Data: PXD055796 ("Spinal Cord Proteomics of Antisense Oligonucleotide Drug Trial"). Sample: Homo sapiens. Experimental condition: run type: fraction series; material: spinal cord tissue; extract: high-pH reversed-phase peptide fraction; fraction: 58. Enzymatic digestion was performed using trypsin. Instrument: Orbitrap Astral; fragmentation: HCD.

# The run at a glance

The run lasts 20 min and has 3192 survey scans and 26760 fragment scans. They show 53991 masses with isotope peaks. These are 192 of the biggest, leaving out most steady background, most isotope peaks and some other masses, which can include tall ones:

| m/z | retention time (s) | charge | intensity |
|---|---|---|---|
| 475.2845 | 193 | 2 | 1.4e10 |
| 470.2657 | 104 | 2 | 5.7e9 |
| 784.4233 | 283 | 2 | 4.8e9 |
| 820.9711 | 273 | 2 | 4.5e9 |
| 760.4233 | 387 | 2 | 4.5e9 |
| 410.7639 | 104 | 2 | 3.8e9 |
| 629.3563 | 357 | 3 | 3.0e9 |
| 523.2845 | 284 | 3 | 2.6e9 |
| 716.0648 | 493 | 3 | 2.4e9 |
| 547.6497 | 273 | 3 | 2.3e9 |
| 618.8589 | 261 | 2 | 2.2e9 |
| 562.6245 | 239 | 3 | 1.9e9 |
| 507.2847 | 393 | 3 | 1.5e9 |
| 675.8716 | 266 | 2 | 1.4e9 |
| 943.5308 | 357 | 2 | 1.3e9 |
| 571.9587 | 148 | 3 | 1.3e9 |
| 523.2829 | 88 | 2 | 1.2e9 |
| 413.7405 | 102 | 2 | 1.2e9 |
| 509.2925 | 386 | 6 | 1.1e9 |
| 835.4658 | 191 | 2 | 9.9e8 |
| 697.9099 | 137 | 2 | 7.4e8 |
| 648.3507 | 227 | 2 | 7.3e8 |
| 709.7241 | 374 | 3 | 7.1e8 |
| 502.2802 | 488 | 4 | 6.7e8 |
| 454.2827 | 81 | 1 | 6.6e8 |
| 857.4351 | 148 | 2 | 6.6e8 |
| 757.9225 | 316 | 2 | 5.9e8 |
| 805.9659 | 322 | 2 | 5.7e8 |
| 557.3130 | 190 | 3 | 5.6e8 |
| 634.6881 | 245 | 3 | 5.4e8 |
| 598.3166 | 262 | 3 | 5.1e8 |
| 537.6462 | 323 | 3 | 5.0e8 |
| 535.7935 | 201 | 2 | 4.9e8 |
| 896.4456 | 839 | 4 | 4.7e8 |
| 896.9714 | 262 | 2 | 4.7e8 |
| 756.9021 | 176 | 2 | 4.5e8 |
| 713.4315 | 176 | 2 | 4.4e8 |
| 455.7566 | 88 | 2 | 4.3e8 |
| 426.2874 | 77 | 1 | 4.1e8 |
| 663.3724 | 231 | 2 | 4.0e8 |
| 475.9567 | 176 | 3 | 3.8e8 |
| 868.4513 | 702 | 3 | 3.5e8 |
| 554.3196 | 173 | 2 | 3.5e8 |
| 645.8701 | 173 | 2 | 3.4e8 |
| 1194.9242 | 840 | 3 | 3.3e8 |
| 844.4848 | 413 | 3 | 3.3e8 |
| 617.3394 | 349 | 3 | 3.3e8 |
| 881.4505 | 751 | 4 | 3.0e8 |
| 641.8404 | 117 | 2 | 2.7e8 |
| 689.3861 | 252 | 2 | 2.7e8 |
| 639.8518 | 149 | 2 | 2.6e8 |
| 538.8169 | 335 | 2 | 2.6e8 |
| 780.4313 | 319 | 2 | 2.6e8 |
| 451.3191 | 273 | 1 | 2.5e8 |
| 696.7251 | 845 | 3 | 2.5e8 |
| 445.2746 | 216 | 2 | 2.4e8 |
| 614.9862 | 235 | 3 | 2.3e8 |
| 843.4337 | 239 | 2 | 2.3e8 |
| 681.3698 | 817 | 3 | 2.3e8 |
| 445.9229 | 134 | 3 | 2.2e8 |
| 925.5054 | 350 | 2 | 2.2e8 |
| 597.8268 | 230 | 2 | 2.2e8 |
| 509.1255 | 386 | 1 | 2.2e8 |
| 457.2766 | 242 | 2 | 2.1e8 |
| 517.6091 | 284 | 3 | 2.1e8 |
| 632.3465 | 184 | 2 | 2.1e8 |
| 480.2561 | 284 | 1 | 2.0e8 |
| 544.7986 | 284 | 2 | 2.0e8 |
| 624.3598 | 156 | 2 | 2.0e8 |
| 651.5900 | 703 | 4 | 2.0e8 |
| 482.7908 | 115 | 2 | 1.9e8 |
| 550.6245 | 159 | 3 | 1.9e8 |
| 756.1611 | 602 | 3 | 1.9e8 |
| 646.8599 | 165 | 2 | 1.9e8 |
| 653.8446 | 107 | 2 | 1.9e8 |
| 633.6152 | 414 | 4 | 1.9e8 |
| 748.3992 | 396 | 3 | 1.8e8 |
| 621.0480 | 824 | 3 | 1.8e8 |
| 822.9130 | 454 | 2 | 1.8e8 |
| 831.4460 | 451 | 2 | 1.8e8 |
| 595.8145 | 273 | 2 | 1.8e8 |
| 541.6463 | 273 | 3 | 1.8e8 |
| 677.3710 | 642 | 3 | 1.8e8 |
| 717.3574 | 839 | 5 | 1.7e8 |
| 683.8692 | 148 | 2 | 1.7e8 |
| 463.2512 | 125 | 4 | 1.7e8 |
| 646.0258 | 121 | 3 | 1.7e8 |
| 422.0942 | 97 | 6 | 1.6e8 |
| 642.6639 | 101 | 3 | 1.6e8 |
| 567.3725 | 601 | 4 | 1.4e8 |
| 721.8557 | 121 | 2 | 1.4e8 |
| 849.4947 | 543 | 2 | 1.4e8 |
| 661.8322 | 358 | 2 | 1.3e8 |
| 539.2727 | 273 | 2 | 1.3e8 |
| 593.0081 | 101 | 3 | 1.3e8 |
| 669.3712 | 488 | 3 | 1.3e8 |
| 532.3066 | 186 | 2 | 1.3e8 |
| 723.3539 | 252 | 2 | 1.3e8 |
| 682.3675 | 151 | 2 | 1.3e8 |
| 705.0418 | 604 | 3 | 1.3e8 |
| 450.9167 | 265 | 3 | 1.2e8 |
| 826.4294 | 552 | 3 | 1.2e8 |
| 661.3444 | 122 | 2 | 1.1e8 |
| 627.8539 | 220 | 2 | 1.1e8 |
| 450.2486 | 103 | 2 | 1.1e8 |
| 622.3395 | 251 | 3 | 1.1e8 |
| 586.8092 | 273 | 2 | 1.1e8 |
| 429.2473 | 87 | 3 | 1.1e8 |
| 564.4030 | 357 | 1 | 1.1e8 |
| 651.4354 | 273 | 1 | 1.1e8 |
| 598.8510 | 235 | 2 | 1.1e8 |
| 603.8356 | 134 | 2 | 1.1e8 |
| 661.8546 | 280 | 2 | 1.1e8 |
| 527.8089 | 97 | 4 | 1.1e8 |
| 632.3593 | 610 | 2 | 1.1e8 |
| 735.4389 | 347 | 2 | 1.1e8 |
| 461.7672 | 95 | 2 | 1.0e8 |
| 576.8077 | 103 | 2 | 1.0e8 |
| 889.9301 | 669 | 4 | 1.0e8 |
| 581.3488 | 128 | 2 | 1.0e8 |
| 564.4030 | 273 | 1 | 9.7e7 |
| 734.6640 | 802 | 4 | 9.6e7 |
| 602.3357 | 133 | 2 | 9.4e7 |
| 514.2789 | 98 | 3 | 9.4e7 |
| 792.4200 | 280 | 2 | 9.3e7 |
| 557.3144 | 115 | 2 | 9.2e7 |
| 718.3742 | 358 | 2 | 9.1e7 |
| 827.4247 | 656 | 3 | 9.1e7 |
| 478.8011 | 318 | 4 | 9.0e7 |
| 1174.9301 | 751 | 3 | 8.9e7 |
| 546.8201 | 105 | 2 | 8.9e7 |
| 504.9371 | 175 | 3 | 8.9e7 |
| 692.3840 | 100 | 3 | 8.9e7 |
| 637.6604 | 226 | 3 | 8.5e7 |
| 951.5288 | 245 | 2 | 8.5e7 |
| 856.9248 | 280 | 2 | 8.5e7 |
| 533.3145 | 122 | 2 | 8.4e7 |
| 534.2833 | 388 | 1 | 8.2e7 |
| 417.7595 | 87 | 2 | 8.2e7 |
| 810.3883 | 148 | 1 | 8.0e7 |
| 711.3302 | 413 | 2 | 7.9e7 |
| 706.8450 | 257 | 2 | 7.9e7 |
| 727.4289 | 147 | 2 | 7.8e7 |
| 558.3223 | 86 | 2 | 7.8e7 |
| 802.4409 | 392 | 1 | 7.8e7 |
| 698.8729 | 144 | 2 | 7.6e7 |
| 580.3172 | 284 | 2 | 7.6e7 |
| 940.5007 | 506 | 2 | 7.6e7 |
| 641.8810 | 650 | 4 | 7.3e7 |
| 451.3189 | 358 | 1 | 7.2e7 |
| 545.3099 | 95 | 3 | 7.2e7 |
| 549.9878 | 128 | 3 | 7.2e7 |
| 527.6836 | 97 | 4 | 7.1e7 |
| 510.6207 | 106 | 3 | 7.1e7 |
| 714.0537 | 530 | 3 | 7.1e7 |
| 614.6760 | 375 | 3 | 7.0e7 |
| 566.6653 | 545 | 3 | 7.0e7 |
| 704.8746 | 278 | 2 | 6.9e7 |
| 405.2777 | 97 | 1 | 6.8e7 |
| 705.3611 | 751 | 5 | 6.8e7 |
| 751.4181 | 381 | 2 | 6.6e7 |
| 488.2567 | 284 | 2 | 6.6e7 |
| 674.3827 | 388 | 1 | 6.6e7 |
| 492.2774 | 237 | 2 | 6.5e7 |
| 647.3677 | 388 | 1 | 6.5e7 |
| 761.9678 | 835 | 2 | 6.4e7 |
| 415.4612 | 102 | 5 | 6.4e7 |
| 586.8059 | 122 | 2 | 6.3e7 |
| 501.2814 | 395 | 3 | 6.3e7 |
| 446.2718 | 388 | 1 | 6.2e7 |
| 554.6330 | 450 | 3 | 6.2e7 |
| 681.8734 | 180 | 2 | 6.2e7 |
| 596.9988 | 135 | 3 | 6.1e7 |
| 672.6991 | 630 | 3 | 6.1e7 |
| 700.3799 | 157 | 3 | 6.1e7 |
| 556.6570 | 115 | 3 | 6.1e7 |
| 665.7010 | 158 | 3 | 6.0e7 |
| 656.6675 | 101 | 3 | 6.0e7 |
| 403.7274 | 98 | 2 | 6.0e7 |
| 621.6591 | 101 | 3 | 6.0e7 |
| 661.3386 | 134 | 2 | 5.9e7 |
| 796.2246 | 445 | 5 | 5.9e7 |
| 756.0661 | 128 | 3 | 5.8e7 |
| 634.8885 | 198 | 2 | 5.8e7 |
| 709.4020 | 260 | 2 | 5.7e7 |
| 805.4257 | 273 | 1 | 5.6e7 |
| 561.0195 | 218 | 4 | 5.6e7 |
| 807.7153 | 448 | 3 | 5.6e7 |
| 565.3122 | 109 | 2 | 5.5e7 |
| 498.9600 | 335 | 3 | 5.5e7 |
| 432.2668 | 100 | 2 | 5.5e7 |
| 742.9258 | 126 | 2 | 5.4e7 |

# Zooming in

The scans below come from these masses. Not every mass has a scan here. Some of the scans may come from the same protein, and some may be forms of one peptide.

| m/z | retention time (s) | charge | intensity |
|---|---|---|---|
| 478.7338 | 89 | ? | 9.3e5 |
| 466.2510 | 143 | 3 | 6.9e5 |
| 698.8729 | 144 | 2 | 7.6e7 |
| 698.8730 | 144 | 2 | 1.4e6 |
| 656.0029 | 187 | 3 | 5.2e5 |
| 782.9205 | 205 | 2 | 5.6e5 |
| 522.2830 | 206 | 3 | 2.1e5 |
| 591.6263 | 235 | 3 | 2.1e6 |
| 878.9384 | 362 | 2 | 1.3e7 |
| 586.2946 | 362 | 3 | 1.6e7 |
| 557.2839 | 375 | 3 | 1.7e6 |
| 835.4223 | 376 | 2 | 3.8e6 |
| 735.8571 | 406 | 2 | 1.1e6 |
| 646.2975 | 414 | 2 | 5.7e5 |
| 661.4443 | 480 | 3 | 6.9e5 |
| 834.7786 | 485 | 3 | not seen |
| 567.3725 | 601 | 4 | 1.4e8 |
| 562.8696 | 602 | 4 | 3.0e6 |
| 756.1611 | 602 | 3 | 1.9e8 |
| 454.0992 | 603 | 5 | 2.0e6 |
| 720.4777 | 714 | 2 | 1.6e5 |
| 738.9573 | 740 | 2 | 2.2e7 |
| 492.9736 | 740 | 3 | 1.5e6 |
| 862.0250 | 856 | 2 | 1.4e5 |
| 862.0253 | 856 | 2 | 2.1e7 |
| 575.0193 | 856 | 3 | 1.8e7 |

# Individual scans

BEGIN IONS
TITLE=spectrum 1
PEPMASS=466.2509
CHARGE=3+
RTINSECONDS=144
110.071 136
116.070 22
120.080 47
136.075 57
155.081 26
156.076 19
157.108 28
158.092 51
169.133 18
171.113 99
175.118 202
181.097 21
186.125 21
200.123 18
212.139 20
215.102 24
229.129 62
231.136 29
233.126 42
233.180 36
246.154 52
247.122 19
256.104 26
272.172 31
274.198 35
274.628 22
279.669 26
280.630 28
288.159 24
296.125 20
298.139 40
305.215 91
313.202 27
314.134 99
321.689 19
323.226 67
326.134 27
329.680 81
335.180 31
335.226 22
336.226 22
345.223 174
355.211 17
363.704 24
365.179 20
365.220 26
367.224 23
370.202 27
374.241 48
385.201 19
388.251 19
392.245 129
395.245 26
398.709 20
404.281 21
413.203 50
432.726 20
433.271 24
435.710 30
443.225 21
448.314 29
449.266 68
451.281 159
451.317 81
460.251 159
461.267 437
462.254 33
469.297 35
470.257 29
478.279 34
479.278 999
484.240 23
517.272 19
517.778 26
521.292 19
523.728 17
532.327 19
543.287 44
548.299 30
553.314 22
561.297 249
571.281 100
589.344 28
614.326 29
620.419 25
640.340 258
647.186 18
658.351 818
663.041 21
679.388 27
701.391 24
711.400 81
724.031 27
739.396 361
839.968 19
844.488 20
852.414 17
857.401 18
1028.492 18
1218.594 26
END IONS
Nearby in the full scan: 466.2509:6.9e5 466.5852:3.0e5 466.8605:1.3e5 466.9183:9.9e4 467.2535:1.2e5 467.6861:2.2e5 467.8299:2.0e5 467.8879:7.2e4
What each peak is: {"immonium Y": 136.08, "y1-H2O": 157.11, "y1-NH3": 158.09, "internal VA": 171.11, "y1": 175.12, "internal DV": 215.10, "y2-NH3": 229.13, "y2": 246.15, "internal PTD-H2O": 296.13, "intact tag": 305.22, "internal PTD": 314.13, "y6++": 329.68, "y3": 345.22, "b1": 392.25, "internal PTDV": 413.20, "y4-NH3": 443.23, "a2": 451.28, "y4": 460.25, "b2-H2O": 461.27, "b2": 479.28, "internal PTDVA": 484.24, "y5-H2O": 543.29, "y5": 561.30, "y6-H2O": 640.34, "y6": 658.35, "a4": 711.40, "b4": 739.40}
Leading candidate: (tmtpro)-SSPYPTDVAR (high)

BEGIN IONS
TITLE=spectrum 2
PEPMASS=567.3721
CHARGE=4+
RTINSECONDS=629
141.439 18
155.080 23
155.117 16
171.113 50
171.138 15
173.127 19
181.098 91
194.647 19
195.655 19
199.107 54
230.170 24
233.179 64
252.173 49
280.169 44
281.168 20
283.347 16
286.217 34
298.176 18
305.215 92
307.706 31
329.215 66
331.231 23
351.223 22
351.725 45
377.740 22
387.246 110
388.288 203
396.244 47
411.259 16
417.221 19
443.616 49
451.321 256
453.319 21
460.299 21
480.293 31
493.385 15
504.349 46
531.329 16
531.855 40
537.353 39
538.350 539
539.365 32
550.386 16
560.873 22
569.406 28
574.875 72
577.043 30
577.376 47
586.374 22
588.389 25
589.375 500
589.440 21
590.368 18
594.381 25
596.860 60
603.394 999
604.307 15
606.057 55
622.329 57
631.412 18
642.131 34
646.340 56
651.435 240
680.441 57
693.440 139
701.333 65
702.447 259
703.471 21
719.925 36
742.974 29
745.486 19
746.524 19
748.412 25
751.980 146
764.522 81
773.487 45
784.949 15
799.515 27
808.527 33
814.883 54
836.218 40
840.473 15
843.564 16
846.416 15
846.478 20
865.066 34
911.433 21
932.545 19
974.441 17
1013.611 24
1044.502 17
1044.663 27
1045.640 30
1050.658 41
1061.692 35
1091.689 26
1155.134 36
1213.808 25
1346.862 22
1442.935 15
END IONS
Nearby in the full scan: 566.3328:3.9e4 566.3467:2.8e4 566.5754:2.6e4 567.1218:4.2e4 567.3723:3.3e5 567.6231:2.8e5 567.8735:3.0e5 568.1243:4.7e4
What each peak is: {"internal PT-CO": 171.11, "internal PT-H2O": 181.10, "internal PT": 199.11, "internal PTV": 298.18, "intact tag": 305.22, "internal PTVI": 411.26, "y1": 451.32, "internal AK(tmtpro)": 504.35, "y2": 538.35, "b6++": 603.39, "internal K(tmtpro)PT": 631.41, "y3": 651.44, "b8-H2O++": 693.44, "b4": 702.45, "b9-H2O++": 742.97, "a5": 745.49, "b9++": 751.98, "y4": 764.52, "b5": 773.49, "b10-H2O++": 799.52, "b10++": 808.53, "b11++": 865.07, "y7-NH3": 1044.66, "y7": 1061.69}
Leading candidate: (tmtpro)-LGNLAK(tmtpro)PTVIISK(tmtpro) (high)

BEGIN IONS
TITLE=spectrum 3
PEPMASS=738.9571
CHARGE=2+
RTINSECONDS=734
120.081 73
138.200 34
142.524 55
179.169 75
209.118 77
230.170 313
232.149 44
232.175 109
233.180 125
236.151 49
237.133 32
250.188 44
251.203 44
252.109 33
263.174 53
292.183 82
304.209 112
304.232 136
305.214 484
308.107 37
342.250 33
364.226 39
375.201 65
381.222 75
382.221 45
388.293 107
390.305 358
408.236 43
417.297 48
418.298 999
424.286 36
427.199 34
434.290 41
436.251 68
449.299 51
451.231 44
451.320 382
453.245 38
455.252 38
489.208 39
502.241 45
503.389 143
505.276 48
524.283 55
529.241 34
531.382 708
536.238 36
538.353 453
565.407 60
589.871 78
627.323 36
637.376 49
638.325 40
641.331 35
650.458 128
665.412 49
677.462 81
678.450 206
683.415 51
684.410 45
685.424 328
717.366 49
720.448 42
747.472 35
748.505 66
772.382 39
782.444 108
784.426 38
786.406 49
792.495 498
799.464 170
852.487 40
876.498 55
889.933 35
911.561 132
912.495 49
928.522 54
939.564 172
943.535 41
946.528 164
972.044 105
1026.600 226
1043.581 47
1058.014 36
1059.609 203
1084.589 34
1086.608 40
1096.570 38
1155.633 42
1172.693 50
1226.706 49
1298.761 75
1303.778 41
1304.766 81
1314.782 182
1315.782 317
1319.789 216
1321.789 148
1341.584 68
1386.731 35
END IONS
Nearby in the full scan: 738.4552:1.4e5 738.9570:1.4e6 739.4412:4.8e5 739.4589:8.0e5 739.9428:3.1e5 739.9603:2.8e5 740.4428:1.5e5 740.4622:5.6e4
What each peak is: {"immonium F": 120.08, "intact tag": 305.21, "internal LFN": 375.20, "a1": 390.31, "b1": 418.30, "y1-NH3": 434.29, "y1": 451.32, "a2": 503.39, "b2": 531.38, "y2": 538.35, "a3": 650.46, "b3": 678.45, "y3": 685.42, "y4-NH3": 782.44, "b4": 792.50, "y4": 799.46, "y5-H2O": 928.52, "b5": 939.56, "y5": 946.53, "b6": 1026.60, "y6": 1059.61}
Leading candidate: (tmtpro)-LLFNFSK(tmtpro) (high)

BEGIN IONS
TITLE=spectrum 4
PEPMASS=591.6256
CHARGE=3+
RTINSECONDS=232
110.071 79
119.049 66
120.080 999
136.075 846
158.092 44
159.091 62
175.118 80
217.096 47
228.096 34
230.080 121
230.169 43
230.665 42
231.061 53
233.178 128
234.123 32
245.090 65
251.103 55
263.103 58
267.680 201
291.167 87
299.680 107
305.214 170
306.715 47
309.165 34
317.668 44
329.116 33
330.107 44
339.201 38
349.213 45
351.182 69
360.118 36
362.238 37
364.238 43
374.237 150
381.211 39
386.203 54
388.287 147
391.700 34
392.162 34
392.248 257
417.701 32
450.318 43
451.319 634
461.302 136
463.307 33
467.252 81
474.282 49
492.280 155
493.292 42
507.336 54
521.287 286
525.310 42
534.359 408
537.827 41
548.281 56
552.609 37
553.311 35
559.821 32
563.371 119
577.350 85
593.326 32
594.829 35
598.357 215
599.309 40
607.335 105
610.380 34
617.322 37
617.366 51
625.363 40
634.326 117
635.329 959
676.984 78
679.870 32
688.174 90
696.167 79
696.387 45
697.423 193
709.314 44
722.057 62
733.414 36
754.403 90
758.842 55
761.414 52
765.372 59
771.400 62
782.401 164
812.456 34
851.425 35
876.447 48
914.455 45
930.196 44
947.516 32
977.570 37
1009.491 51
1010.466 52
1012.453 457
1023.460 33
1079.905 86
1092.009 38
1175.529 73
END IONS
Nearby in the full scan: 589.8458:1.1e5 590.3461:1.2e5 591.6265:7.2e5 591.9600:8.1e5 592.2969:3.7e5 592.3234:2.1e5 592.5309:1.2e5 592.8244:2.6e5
What each peak is: {"immonium F": 120.08, "immonium Y": 136.08, "internal DD": 231.06, "internal FD": 263.10, "y2-CH4SO++": 267.68, "y2-NH3++": 291.17, "y2++": 299.68, "intact tag": 305.21, "y3-CH4SO++": 349.21, "y3++": 381.21, "b1": 392.25, "y1": 451.32, "a2": 493.29, "b2": 521.29, "y2-CH4SO": 534.36, "y2": 598.36, "a3": 607.34, "b3-H2O": 617.32, "b3": 635.33, "y3-CH4SO": 697.42, "a4": 754.40, "y3": 761.41, "b4-NH3": 765.37, "b4": 782.40, "y4": 876.45, "b6": 1012.45, "b7": 1175.53}
Leading candidate: (tmtpro)-SENFDDYM(ox)K(tmtpro) (high)

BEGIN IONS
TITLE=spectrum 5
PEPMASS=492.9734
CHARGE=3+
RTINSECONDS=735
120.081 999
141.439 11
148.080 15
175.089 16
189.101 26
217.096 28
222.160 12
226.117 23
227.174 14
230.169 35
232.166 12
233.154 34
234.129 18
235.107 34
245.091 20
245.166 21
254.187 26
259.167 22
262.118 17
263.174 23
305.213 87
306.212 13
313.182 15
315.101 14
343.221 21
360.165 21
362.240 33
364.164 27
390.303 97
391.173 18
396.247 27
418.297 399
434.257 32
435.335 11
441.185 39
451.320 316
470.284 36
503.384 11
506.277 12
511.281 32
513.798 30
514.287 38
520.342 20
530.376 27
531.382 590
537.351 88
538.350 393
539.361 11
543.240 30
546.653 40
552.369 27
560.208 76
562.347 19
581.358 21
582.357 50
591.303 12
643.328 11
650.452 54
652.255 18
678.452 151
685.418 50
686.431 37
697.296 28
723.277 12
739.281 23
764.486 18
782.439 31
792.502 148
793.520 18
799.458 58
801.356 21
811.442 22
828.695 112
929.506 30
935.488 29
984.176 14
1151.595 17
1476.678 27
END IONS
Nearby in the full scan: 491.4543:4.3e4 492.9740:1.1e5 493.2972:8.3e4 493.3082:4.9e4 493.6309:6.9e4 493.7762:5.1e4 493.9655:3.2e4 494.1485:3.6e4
Same neutral mass as scan 3, at another charge and at about the same time. The peaks in common include scan 3's b1, b2, b3, y1, y2, y3 and y4.
What each peak is: {"immonium F": 120.08, "internal FS-H2O": 217.10, "internal FS": 235.11, "internal FN": 262.12, "intact tag": 305.21, "a1": 390.30, "b1": 418.30, "y1": 451.32, "a2": 503.38, "y2-H2O": 520.34, "b2": 531.38, "y2": 538.35, "a3": 650.45, "b3": 678.45, "y3": 685.42, "y4-NH3": 782.44, "y4": 799.46, "y5-NH3": 929.51}
Leading candidate: (tmtpro)-LLFNFSK(tmtpro) (high)

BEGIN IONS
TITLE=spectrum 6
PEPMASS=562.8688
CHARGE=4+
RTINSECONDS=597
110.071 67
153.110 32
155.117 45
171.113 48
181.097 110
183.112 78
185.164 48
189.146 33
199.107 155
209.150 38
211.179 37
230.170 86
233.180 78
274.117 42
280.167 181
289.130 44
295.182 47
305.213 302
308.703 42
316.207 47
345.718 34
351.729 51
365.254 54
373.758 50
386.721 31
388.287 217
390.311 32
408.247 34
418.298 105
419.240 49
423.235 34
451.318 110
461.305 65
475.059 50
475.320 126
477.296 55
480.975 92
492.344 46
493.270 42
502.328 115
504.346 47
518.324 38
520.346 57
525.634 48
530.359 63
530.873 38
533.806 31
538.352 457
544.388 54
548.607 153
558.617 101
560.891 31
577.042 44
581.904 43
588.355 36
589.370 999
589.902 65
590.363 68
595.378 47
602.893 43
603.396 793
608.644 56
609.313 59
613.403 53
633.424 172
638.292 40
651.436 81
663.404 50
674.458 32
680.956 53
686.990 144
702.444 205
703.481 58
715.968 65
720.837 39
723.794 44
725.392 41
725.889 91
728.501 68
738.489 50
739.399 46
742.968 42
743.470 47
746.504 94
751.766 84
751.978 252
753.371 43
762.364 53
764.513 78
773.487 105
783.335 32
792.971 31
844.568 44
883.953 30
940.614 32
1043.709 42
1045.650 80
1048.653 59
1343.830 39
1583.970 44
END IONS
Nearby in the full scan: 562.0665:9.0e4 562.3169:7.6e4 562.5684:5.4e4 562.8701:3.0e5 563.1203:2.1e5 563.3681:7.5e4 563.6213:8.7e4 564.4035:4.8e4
What each peak is: no assignments
Leading candidate: no reliable match

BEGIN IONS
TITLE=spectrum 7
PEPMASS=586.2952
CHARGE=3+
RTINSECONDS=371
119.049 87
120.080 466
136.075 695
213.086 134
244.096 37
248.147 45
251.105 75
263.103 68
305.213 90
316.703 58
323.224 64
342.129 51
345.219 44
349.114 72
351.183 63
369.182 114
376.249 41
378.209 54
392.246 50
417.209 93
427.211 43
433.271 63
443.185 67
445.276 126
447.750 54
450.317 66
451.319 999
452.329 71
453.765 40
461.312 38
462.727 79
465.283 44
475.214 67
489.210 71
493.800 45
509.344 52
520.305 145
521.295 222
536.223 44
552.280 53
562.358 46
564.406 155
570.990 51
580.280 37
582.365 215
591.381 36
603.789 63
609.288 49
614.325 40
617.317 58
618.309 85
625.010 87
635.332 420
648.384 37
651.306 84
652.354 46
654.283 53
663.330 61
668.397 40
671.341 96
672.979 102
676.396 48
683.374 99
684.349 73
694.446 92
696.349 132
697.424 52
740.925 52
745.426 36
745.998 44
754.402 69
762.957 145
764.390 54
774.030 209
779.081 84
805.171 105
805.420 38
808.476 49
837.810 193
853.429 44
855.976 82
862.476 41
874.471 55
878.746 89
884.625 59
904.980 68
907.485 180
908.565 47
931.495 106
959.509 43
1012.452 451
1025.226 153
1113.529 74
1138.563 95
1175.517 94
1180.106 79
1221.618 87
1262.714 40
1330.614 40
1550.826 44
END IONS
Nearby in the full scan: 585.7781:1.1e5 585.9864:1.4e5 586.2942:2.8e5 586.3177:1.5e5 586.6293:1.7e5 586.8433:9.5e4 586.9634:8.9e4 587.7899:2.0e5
Compared with scan 4, this peptide measures about 15.99 Da lighter. Shared peaks include scan 4's b1, b2, b3, b6, b7 and y1. Moved by the same mass: that scan's y2 to 582.37, y3 to 745.43.
What each peak is: {"immonium F": 120.08, "immonium Y": 136.08, "intact tag": 305.21, "b1": 392.25, "y1": 451.32, "b2": 521.30, "y2": 582.37, "b3-H2O": 617.32, "b3-NH3": 618.31, "b3": 635.33, "y3": 745.43, "b4-H2O": 764.39, "b6": 1012.45, "b7": 1175.52}
Leading candidate: (tmtpro)-SENFDDYMK(tmtpro) (high)

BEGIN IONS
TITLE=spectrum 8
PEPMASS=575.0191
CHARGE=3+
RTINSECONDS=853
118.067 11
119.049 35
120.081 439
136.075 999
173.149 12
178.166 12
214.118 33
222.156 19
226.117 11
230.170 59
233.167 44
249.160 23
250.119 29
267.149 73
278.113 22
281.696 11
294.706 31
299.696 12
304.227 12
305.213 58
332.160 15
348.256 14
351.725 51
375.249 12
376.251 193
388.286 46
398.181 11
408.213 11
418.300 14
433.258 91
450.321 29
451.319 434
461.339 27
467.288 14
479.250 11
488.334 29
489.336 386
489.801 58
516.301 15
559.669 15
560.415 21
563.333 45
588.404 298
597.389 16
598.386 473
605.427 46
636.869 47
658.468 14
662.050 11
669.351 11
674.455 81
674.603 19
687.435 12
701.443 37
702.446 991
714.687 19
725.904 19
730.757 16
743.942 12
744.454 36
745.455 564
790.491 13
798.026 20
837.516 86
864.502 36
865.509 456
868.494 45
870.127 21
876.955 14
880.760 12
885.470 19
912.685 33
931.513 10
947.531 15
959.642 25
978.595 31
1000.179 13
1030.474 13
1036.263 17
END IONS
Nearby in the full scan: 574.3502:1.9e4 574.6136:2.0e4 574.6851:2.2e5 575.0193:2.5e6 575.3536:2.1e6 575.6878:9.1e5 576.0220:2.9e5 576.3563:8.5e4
What each peak is: {"immonium F": 120.08, "immonium Y": 136.08, "internal VN": 214.12, "internal NY-CO": 250.12, "internal NY": 278.11, "y2++": 299.70, "intact tag": 305.21, "a1": 348.26, "b1": 376.25, "y1": 451.32, "a2": 461.34, "b2": 489.34, "b3": 588.40, "y2": 598.39, "a4": 674.46, "b4": 702.45, "y3": 745.46, "a5": 837.52, "b5": 865.51, "b6": 978.60}
Leading candidate: (tmtpro)-ALVNYIFFK(tmtpro) (high)

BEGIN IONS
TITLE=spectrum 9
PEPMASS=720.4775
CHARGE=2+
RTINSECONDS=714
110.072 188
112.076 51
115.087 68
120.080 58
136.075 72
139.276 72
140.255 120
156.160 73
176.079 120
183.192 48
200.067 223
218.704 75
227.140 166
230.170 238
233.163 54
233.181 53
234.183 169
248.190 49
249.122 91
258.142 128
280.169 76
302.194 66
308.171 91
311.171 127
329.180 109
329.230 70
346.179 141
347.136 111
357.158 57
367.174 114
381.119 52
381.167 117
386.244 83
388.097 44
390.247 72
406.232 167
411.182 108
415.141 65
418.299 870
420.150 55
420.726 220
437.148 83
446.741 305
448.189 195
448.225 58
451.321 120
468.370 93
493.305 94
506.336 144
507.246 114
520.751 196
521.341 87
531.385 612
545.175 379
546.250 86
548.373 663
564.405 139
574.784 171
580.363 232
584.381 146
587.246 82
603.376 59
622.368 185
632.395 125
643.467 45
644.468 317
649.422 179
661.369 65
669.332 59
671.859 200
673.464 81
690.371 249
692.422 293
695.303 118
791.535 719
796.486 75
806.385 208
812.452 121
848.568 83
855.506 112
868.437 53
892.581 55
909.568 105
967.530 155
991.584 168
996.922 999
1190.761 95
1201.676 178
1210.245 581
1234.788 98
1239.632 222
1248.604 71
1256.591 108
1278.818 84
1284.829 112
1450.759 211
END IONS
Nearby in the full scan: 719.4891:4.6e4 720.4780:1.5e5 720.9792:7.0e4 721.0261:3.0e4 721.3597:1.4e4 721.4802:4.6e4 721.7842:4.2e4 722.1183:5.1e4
What each peak is: {"immonium F": 120.08, "internal FTP": 346.18, "b1": 418.30, "y1": 451.32, "b2": 531.39, "y2": 548.37, "y3-NH3": 632.40, "b3": 644.47, "y3": 649.42, "b4": 791.54, "y4": 796.49, "b5": 892.58, "y5": 909.57}
Leading candidate: (tmtpro)-LIIFTPK(tmtpro) (high)

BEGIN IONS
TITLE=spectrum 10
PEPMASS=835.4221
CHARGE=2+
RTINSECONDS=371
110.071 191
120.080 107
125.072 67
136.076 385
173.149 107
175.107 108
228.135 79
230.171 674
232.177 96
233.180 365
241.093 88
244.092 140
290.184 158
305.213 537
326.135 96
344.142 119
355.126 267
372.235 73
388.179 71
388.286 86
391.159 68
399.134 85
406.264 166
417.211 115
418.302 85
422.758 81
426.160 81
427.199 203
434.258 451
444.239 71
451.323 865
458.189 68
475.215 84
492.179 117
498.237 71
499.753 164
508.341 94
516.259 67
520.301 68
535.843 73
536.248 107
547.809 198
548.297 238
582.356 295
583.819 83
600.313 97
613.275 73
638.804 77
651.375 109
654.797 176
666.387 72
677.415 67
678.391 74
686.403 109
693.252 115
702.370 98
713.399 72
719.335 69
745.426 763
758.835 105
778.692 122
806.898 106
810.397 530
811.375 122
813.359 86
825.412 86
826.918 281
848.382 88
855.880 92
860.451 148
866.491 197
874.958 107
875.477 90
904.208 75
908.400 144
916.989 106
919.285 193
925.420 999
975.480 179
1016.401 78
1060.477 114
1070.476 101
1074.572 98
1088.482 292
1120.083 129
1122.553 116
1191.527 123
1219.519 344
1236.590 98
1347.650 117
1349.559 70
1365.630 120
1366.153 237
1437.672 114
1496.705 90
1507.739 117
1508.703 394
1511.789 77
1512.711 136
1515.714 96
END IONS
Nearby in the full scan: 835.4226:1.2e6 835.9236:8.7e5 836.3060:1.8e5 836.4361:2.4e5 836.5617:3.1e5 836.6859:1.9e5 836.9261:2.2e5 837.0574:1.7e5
Relative to scan 7, the neutral mass is about 87.03 Da lighter. Recurring here: scan 7's y1, y2 and y3. Shifted by that mass: that scan's b2 to 434.26 (b1 here), b3 to 548.30 (b2 here), b6 to 925.42 (b5 here), b7 to 1088.48 (b6 here).
What each peak is: {"immonium F": 120.08, "immonium Y": 136.08, "intact tag": 305.21, "a1": 406.26, "b1": 434.26, "y1": 451.32, "a2": 520.30, "b2": 548.30, "y2": 582.36, "y3": 745.43, "b4": 810.40, "parent-NH3++": 826.92, "y4": 860.45, "b5-NH3": 908.40, "b5": 925.42, "y5": 975.48, "b6-H2O": 1070.48, "b6": 1088.48, "y6": 1122.55, "a7": 1191.53, "b7": 1219.52, "y7": 1236.59}
Leading candidate: (tmtpro)-ENFDDYMK(tmtpro) (high)

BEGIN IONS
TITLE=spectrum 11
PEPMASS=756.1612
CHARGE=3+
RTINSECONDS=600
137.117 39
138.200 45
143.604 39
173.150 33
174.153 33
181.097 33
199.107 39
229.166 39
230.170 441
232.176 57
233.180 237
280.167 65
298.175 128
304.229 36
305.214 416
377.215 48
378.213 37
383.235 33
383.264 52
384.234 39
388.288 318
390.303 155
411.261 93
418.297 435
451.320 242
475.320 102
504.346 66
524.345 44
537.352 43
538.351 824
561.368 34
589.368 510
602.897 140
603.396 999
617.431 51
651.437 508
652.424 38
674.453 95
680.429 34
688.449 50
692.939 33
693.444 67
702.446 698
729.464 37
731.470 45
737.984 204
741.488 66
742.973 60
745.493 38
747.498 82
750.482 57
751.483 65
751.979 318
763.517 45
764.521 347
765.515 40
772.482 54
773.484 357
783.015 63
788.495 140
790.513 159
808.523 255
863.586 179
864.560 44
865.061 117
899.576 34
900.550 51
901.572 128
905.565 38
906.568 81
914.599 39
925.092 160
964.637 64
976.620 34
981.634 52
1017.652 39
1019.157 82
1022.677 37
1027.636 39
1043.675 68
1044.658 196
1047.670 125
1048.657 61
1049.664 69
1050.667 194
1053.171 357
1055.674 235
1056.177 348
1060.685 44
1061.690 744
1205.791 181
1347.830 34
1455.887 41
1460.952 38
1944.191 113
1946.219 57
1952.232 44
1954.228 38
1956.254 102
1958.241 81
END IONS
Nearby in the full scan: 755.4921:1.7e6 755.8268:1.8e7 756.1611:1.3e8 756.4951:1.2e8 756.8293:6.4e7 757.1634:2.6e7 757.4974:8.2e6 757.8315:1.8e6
The same neutral mass as scan 2, at another charge and at about the same time. Shared peaks include scan 2's b9++, b10++, b11++, y1, y2, y3, y4 and y7.
What each peak is: {"internal PT-H2O": 181.10, "internal PT": 199.11, "internal PTV-H2O": 280.17, "internal PTV": 298.18, "intact tag": 305.21, "a1": 390.30, "internal PTVI": 411.26, "b1": 418.30, "y1": 451.32, "b2": 475.32, "internal AK(tmtpro)": 504.35, "internal PTVII": 524.35, "y2": 538.35, "a3": 561.37, "b3": 589.37, "b6++": 603.40, "internal LAK(tmtpro)": 617.43, "y3": 651.44, "a4": 674.45, "b8-H2O++": 693.44, "b4": 702.45, "internal NLAK(tmtpro)": 731.47, "b9-H2O++": 742.97, "a5": 745.49, "y8++": 747.50, "parent-NH3+++": 750.48, "b9++": 751.98, "y4": 764.52, "b5": 773.48, "y9++": 783.02, "b10++": 808.52, "y5": 863.59, "b11++": 865.06, "b12-H2O++": 899.58, "y12++": 925.09, "y6": 964.64, "y7-H2O": 1043.68, "y7-NH3": 1044.66, "y7": 1061.69, "b6": 1205.79}
Leading candidate: (tmtpro)-LGNLAK(tmtpro)PTVIISK(tmtpro) (high)

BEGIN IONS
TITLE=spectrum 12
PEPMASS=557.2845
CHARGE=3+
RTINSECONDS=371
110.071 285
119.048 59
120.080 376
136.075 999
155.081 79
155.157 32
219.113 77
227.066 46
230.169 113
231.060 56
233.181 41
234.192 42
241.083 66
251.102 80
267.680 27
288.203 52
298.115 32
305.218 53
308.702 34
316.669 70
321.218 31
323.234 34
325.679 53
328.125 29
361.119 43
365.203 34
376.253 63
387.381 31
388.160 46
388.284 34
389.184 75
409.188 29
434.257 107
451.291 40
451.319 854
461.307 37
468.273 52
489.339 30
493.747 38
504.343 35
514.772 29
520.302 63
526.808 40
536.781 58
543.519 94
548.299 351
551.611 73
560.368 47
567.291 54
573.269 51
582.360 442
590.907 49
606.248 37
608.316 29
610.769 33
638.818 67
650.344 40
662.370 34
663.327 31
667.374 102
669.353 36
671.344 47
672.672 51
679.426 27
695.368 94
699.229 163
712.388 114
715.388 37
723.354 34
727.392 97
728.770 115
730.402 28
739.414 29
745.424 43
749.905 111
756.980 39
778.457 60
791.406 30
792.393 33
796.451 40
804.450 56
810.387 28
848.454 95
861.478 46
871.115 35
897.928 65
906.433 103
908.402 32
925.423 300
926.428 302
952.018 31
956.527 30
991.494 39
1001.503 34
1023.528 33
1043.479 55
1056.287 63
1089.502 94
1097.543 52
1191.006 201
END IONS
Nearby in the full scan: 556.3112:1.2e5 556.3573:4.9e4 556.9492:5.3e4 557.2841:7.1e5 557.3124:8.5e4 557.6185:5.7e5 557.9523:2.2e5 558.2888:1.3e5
Same neutral mass as scan 10, at another charge and at about the same time. Shared peaks include scan 10's b1, b2, b5, y1, y2 and y3.
What each peak is: {"immonium F": 120.08, "immonium Y": 136.08, "internal DD": 231.06, "b1": 434.26, "y1": 451.32, "a2": 520.30, "b2": 548.30, "parent-NH3+++": 551.61, "y2": 582.36, "a3": 667.37, "b3": 695.37, "y3": 745.42, "b5-NH3": 908.40, "b5": 925.42, "b5 isotope": 926.43}
Leading candidate: (tmtpro)-ENFDDYMK(tmtpro) (high)

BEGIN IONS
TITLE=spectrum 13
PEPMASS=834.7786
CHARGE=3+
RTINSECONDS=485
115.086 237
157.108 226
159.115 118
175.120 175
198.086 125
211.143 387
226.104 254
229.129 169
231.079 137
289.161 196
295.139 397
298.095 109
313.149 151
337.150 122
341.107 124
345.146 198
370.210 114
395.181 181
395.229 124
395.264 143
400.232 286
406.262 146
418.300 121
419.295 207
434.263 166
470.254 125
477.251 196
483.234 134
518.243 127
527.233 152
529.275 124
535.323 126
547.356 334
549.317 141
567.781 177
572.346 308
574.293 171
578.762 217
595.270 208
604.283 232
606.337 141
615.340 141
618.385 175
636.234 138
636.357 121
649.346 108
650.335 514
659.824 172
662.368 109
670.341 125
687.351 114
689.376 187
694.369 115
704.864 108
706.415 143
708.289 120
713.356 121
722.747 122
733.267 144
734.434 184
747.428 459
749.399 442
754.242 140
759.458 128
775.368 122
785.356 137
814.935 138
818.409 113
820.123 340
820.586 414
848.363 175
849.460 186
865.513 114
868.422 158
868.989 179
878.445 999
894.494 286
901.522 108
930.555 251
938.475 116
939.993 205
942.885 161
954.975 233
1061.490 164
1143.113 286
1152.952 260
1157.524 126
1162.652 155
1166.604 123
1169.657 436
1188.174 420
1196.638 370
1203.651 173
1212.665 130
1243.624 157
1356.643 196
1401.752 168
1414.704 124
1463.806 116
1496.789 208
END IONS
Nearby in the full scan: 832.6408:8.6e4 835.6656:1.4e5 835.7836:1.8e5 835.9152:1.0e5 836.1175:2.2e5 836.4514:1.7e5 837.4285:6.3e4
What each peak is: {"y1-H2O": 157.11, "y1": 175.12, "y2": 289.16, "b1": 406.26, "y4": 477.25, "y10-NH3++": 549.32, "y5": 574.29, "y11++": 606.34, "b3": 650.34, "b4": 749.40, "b5": 878.45}
Leading candidate: (tmtpro)-TEDVEPQ(deam)SVPLLARSPSTNR as its M+1 isotope (low) / (tmtpro)-TEDVEPQSVPLLARSPSTN(deam)R as its M+1 isotope (very low)

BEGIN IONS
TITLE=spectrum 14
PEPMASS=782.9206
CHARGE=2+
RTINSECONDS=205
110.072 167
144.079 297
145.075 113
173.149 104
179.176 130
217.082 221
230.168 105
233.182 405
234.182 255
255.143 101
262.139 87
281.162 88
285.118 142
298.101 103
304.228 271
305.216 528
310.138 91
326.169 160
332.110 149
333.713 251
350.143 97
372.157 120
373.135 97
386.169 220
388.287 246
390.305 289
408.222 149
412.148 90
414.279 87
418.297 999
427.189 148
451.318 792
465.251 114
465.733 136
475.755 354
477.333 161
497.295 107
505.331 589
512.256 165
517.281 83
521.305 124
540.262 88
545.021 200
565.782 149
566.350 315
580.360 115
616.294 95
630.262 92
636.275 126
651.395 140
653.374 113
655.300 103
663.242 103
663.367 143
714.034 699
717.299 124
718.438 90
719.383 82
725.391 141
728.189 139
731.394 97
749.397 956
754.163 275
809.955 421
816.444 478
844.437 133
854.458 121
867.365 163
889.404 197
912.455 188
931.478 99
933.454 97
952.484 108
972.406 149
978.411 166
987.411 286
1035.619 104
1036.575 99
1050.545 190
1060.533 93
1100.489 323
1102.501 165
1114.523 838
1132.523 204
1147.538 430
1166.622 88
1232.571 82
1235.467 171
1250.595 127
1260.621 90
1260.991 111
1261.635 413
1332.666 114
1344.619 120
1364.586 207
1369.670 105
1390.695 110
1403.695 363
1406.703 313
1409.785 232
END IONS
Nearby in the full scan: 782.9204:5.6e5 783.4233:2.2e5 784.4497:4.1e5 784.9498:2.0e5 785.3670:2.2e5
What each peak is: {"intact tag": 305.22, "internal SEN(deam)": 332.11, "a1": 390.31, "b1": 418.30, "y1": 451.32, "a2": 477.33, "b2": 505.33, "y2": 566.35, "y3": 653.37, "b4-H2O": 731.39, "b4": 749.40, "y4": 816.44, "b5": 912.46, "y5": 931.48, "b7": 1114.52, "y7": 1147.54}
Leading candidate: (tmtpro)-ISEN(deam)YSDK(tmtpro) (high)

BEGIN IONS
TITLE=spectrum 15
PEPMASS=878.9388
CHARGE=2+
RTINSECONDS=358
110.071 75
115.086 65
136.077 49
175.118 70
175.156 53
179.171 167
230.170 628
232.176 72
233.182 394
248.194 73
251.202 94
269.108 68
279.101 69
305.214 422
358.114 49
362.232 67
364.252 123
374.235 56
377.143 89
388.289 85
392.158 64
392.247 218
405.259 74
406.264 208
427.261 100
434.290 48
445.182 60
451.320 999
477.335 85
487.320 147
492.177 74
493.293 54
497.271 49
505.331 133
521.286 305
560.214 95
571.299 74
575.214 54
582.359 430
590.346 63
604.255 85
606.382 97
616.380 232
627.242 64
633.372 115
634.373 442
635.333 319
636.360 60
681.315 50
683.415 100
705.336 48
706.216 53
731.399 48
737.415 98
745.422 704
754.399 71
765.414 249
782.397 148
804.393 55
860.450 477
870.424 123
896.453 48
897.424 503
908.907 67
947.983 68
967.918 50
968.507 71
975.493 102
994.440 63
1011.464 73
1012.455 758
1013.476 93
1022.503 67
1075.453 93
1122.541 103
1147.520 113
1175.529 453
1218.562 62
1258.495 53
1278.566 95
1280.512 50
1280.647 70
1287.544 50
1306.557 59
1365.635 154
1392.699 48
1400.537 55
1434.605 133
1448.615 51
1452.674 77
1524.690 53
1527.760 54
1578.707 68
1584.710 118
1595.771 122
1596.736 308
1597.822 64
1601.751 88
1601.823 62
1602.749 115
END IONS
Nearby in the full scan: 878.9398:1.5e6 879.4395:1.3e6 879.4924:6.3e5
Same neutral mass as scan 7, at another charge and at about the same time. Recurring here: scan 7's b1, b2, b3, b6, b7, y1, y2 and y3.
What each peak is: {"immonium Y": 136.08, "intact tag": 305.21, "a1": 364.25, "internal NFD": 377.14, "b1": 392.25, "y1-NH3": 434.29, "y1": 451.32, "a2": 493.29, "b2": 521.29, "y2": 582.36, "b3": 635.33, "y3": 745.42, "b4": 782.40, "y4": 860.45, "parent-NH3++": 870.42, "b5": 897.42, "y5": 975.49, "b6-H2O": 994.44, "b6": 1012.46, "y6": 1122.54, "a7": 1147.52, "b7": 1175.53, "y7-H2O": 1218.56, "a8": 1278.57, "b8": 1306.56, "y8": 1365.64}
Leading candidate: (tmtpro)-SENFDDYMK(tmtpro) (high)

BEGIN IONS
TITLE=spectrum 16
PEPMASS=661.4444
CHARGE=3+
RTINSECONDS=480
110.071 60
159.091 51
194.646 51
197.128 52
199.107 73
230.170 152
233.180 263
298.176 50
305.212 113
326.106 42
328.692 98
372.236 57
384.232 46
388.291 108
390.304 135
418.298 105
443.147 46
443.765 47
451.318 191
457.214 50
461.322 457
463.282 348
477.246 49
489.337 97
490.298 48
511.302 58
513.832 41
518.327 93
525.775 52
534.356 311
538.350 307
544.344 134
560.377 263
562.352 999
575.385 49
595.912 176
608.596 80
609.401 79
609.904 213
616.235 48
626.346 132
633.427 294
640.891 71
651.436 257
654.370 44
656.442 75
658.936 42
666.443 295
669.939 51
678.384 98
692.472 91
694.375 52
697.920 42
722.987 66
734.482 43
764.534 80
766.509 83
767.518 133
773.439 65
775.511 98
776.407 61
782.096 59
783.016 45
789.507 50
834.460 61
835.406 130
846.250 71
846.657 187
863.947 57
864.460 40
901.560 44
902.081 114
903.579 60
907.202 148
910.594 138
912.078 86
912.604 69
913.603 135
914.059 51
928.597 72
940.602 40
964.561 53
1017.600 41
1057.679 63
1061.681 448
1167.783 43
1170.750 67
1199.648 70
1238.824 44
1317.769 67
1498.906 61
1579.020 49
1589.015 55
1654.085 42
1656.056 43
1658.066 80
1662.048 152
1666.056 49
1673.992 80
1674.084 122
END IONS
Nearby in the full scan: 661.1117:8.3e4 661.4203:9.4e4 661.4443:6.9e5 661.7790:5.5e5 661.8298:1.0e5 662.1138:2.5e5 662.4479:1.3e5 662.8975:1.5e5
Relative to scan 2, this peptide measures about 284.15 Da lighter. Shared peaks include scan 2's y1, y2, y3, y4 and y7. Shifted by that mass, divided by the ion's charge: that scan's b4 to 418.30 (b1 here), b5 to 489.34 (b2 here), b6++ to 461.32 (b3++ here), b9++ to 609.90 (b6++ here), b10++ to 666.44 (b7++ here).
What each peak is: {"internal PTV": 298.18, "intact tag": 305.21, "a1": 390.30, "b1": 418.30, "y1": 451.32, "b3++": 461.32, "b2": 489.34, "y2": 538.35, "b5++": 560.38, "b6++": 609.90, "y3-H2O": 633.43, "y3": 651.44, "b7++": 666.44, "b8++": 722.99, "y4": 764.53, "b9++": 766.51, "y9++": 783.02, "y7": 1061.68}
Leading candidate: (tmtpro)-LAK(tmtpro)PTVIISK(tmtpro) (high)

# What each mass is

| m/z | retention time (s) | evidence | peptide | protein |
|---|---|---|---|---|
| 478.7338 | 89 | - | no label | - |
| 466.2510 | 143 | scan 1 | (tmtpro)-SSPYPTDVAR | OGDH (or a close relative) |
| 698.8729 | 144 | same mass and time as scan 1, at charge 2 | (tmtpro)-SSPYPTDVAR | OGDH (or a close relative) |
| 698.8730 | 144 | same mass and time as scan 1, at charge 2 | (tmtpro)-SSPYPTDVAR | OGDH (or a close relative) |
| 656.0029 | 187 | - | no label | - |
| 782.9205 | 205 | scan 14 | (tmtpro)-ISEN(deam)YSDK(tmtpro) | SLC4A4 |
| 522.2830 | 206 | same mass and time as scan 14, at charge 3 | (tmtpro)-ISEN(deam)YSDK(tmtpro) | SLC4A4 |
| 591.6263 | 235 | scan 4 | (tmtpro)-SENFDDYM(ox)K(tmtpro) | PMP2 (or a close relative) |
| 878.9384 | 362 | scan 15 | (tmtpro)-SENFDDYMK(tmtpro) | PMP2 (or a close relative) |
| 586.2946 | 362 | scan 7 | (tmtpro)-SENFDDYMK(tmtpro) | PMP2 (or a close relative) |
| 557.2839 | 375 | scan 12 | (tmtpro)-ENFDDYMK(tmtpro) | PMP2 (or a close relative) |
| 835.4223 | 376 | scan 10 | (tmtpro)-ENFDDYMK(tmtpro) | PMP2 (or a close relative) |
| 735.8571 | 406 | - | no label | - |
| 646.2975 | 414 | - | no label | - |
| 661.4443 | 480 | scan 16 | (tmtpro)-LAK(tmtpro)PTVIISK(tmtpro) | PMP2 |
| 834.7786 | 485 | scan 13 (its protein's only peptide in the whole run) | (tmtpro)-TEDVEPQ(deam)SVPLLARSPSTNR as its M+1 isotope (uncertain) | PTPRA, if the peptide is right (rests on one peptide) |
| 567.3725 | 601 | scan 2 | (tmtpro)-LGNLAK(tmtpro)PTVIISK(tmtpro) | PMP2 |
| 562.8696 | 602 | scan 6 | no label | - |
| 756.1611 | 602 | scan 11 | (tmtpro)-LGNLAK(tmtpro)PTVIISK(tmtpro) | PMP2 |
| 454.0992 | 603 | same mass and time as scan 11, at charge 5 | (tmtpro)-LGNLAK(tmtpro)PTVIISK(tmtpro) | PMP2 |
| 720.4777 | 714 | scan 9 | (tmtpro)-LIIFTPK(tmtpro) | OGDH (or a close relative) |
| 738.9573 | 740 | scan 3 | (tmtpro)-LLFNFSK(tmtpro) | SLC4A4 |
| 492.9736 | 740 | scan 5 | (tmtpro)-LLFNFSK(tmtpro) | SLC4A4 |
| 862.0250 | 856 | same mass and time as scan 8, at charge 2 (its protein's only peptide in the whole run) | (tmtpro)-ALVNYIFFK(tmtpro) | SERPINA1 (rests on one peptide) |
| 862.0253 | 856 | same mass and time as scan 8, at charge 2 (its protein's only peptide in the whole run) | (tmtpro)-ALVNYIFFK(tmtpro) | SERPINA1 (rests on one peptide) |
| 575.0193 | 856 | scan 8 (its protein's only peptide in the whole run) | (tmtpro)-ALVNYIFFK(tmtpro) | SERPINA1 (rests on one peptide) |

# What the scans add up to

- Scans 1 and 9: 2 peptides of 2-oxoglutarate dehydrogenase complex component E1 (OGDH, Q02218). These scans cover residues 457-466 and 854-860 of its 1023 residues. Each could also come from a close relative.
- Scans 2, 4, 7, 10, 11, 12, 15 and 16: 4 peptides of Myelin P2 protein (PMP2, P02689). These scans cover residues 14-22 and 33-45 of its 132 residues. 2 of the peptides could also come from a close relative.
- Scans 3, 5 and 14: 2 peptides of Electrogenic sodium bicarbonate cotransporter 1 (SLC4A4, Q9Y6R1). These scans cover residues 60-67 and 538-544 of its 1079 residues.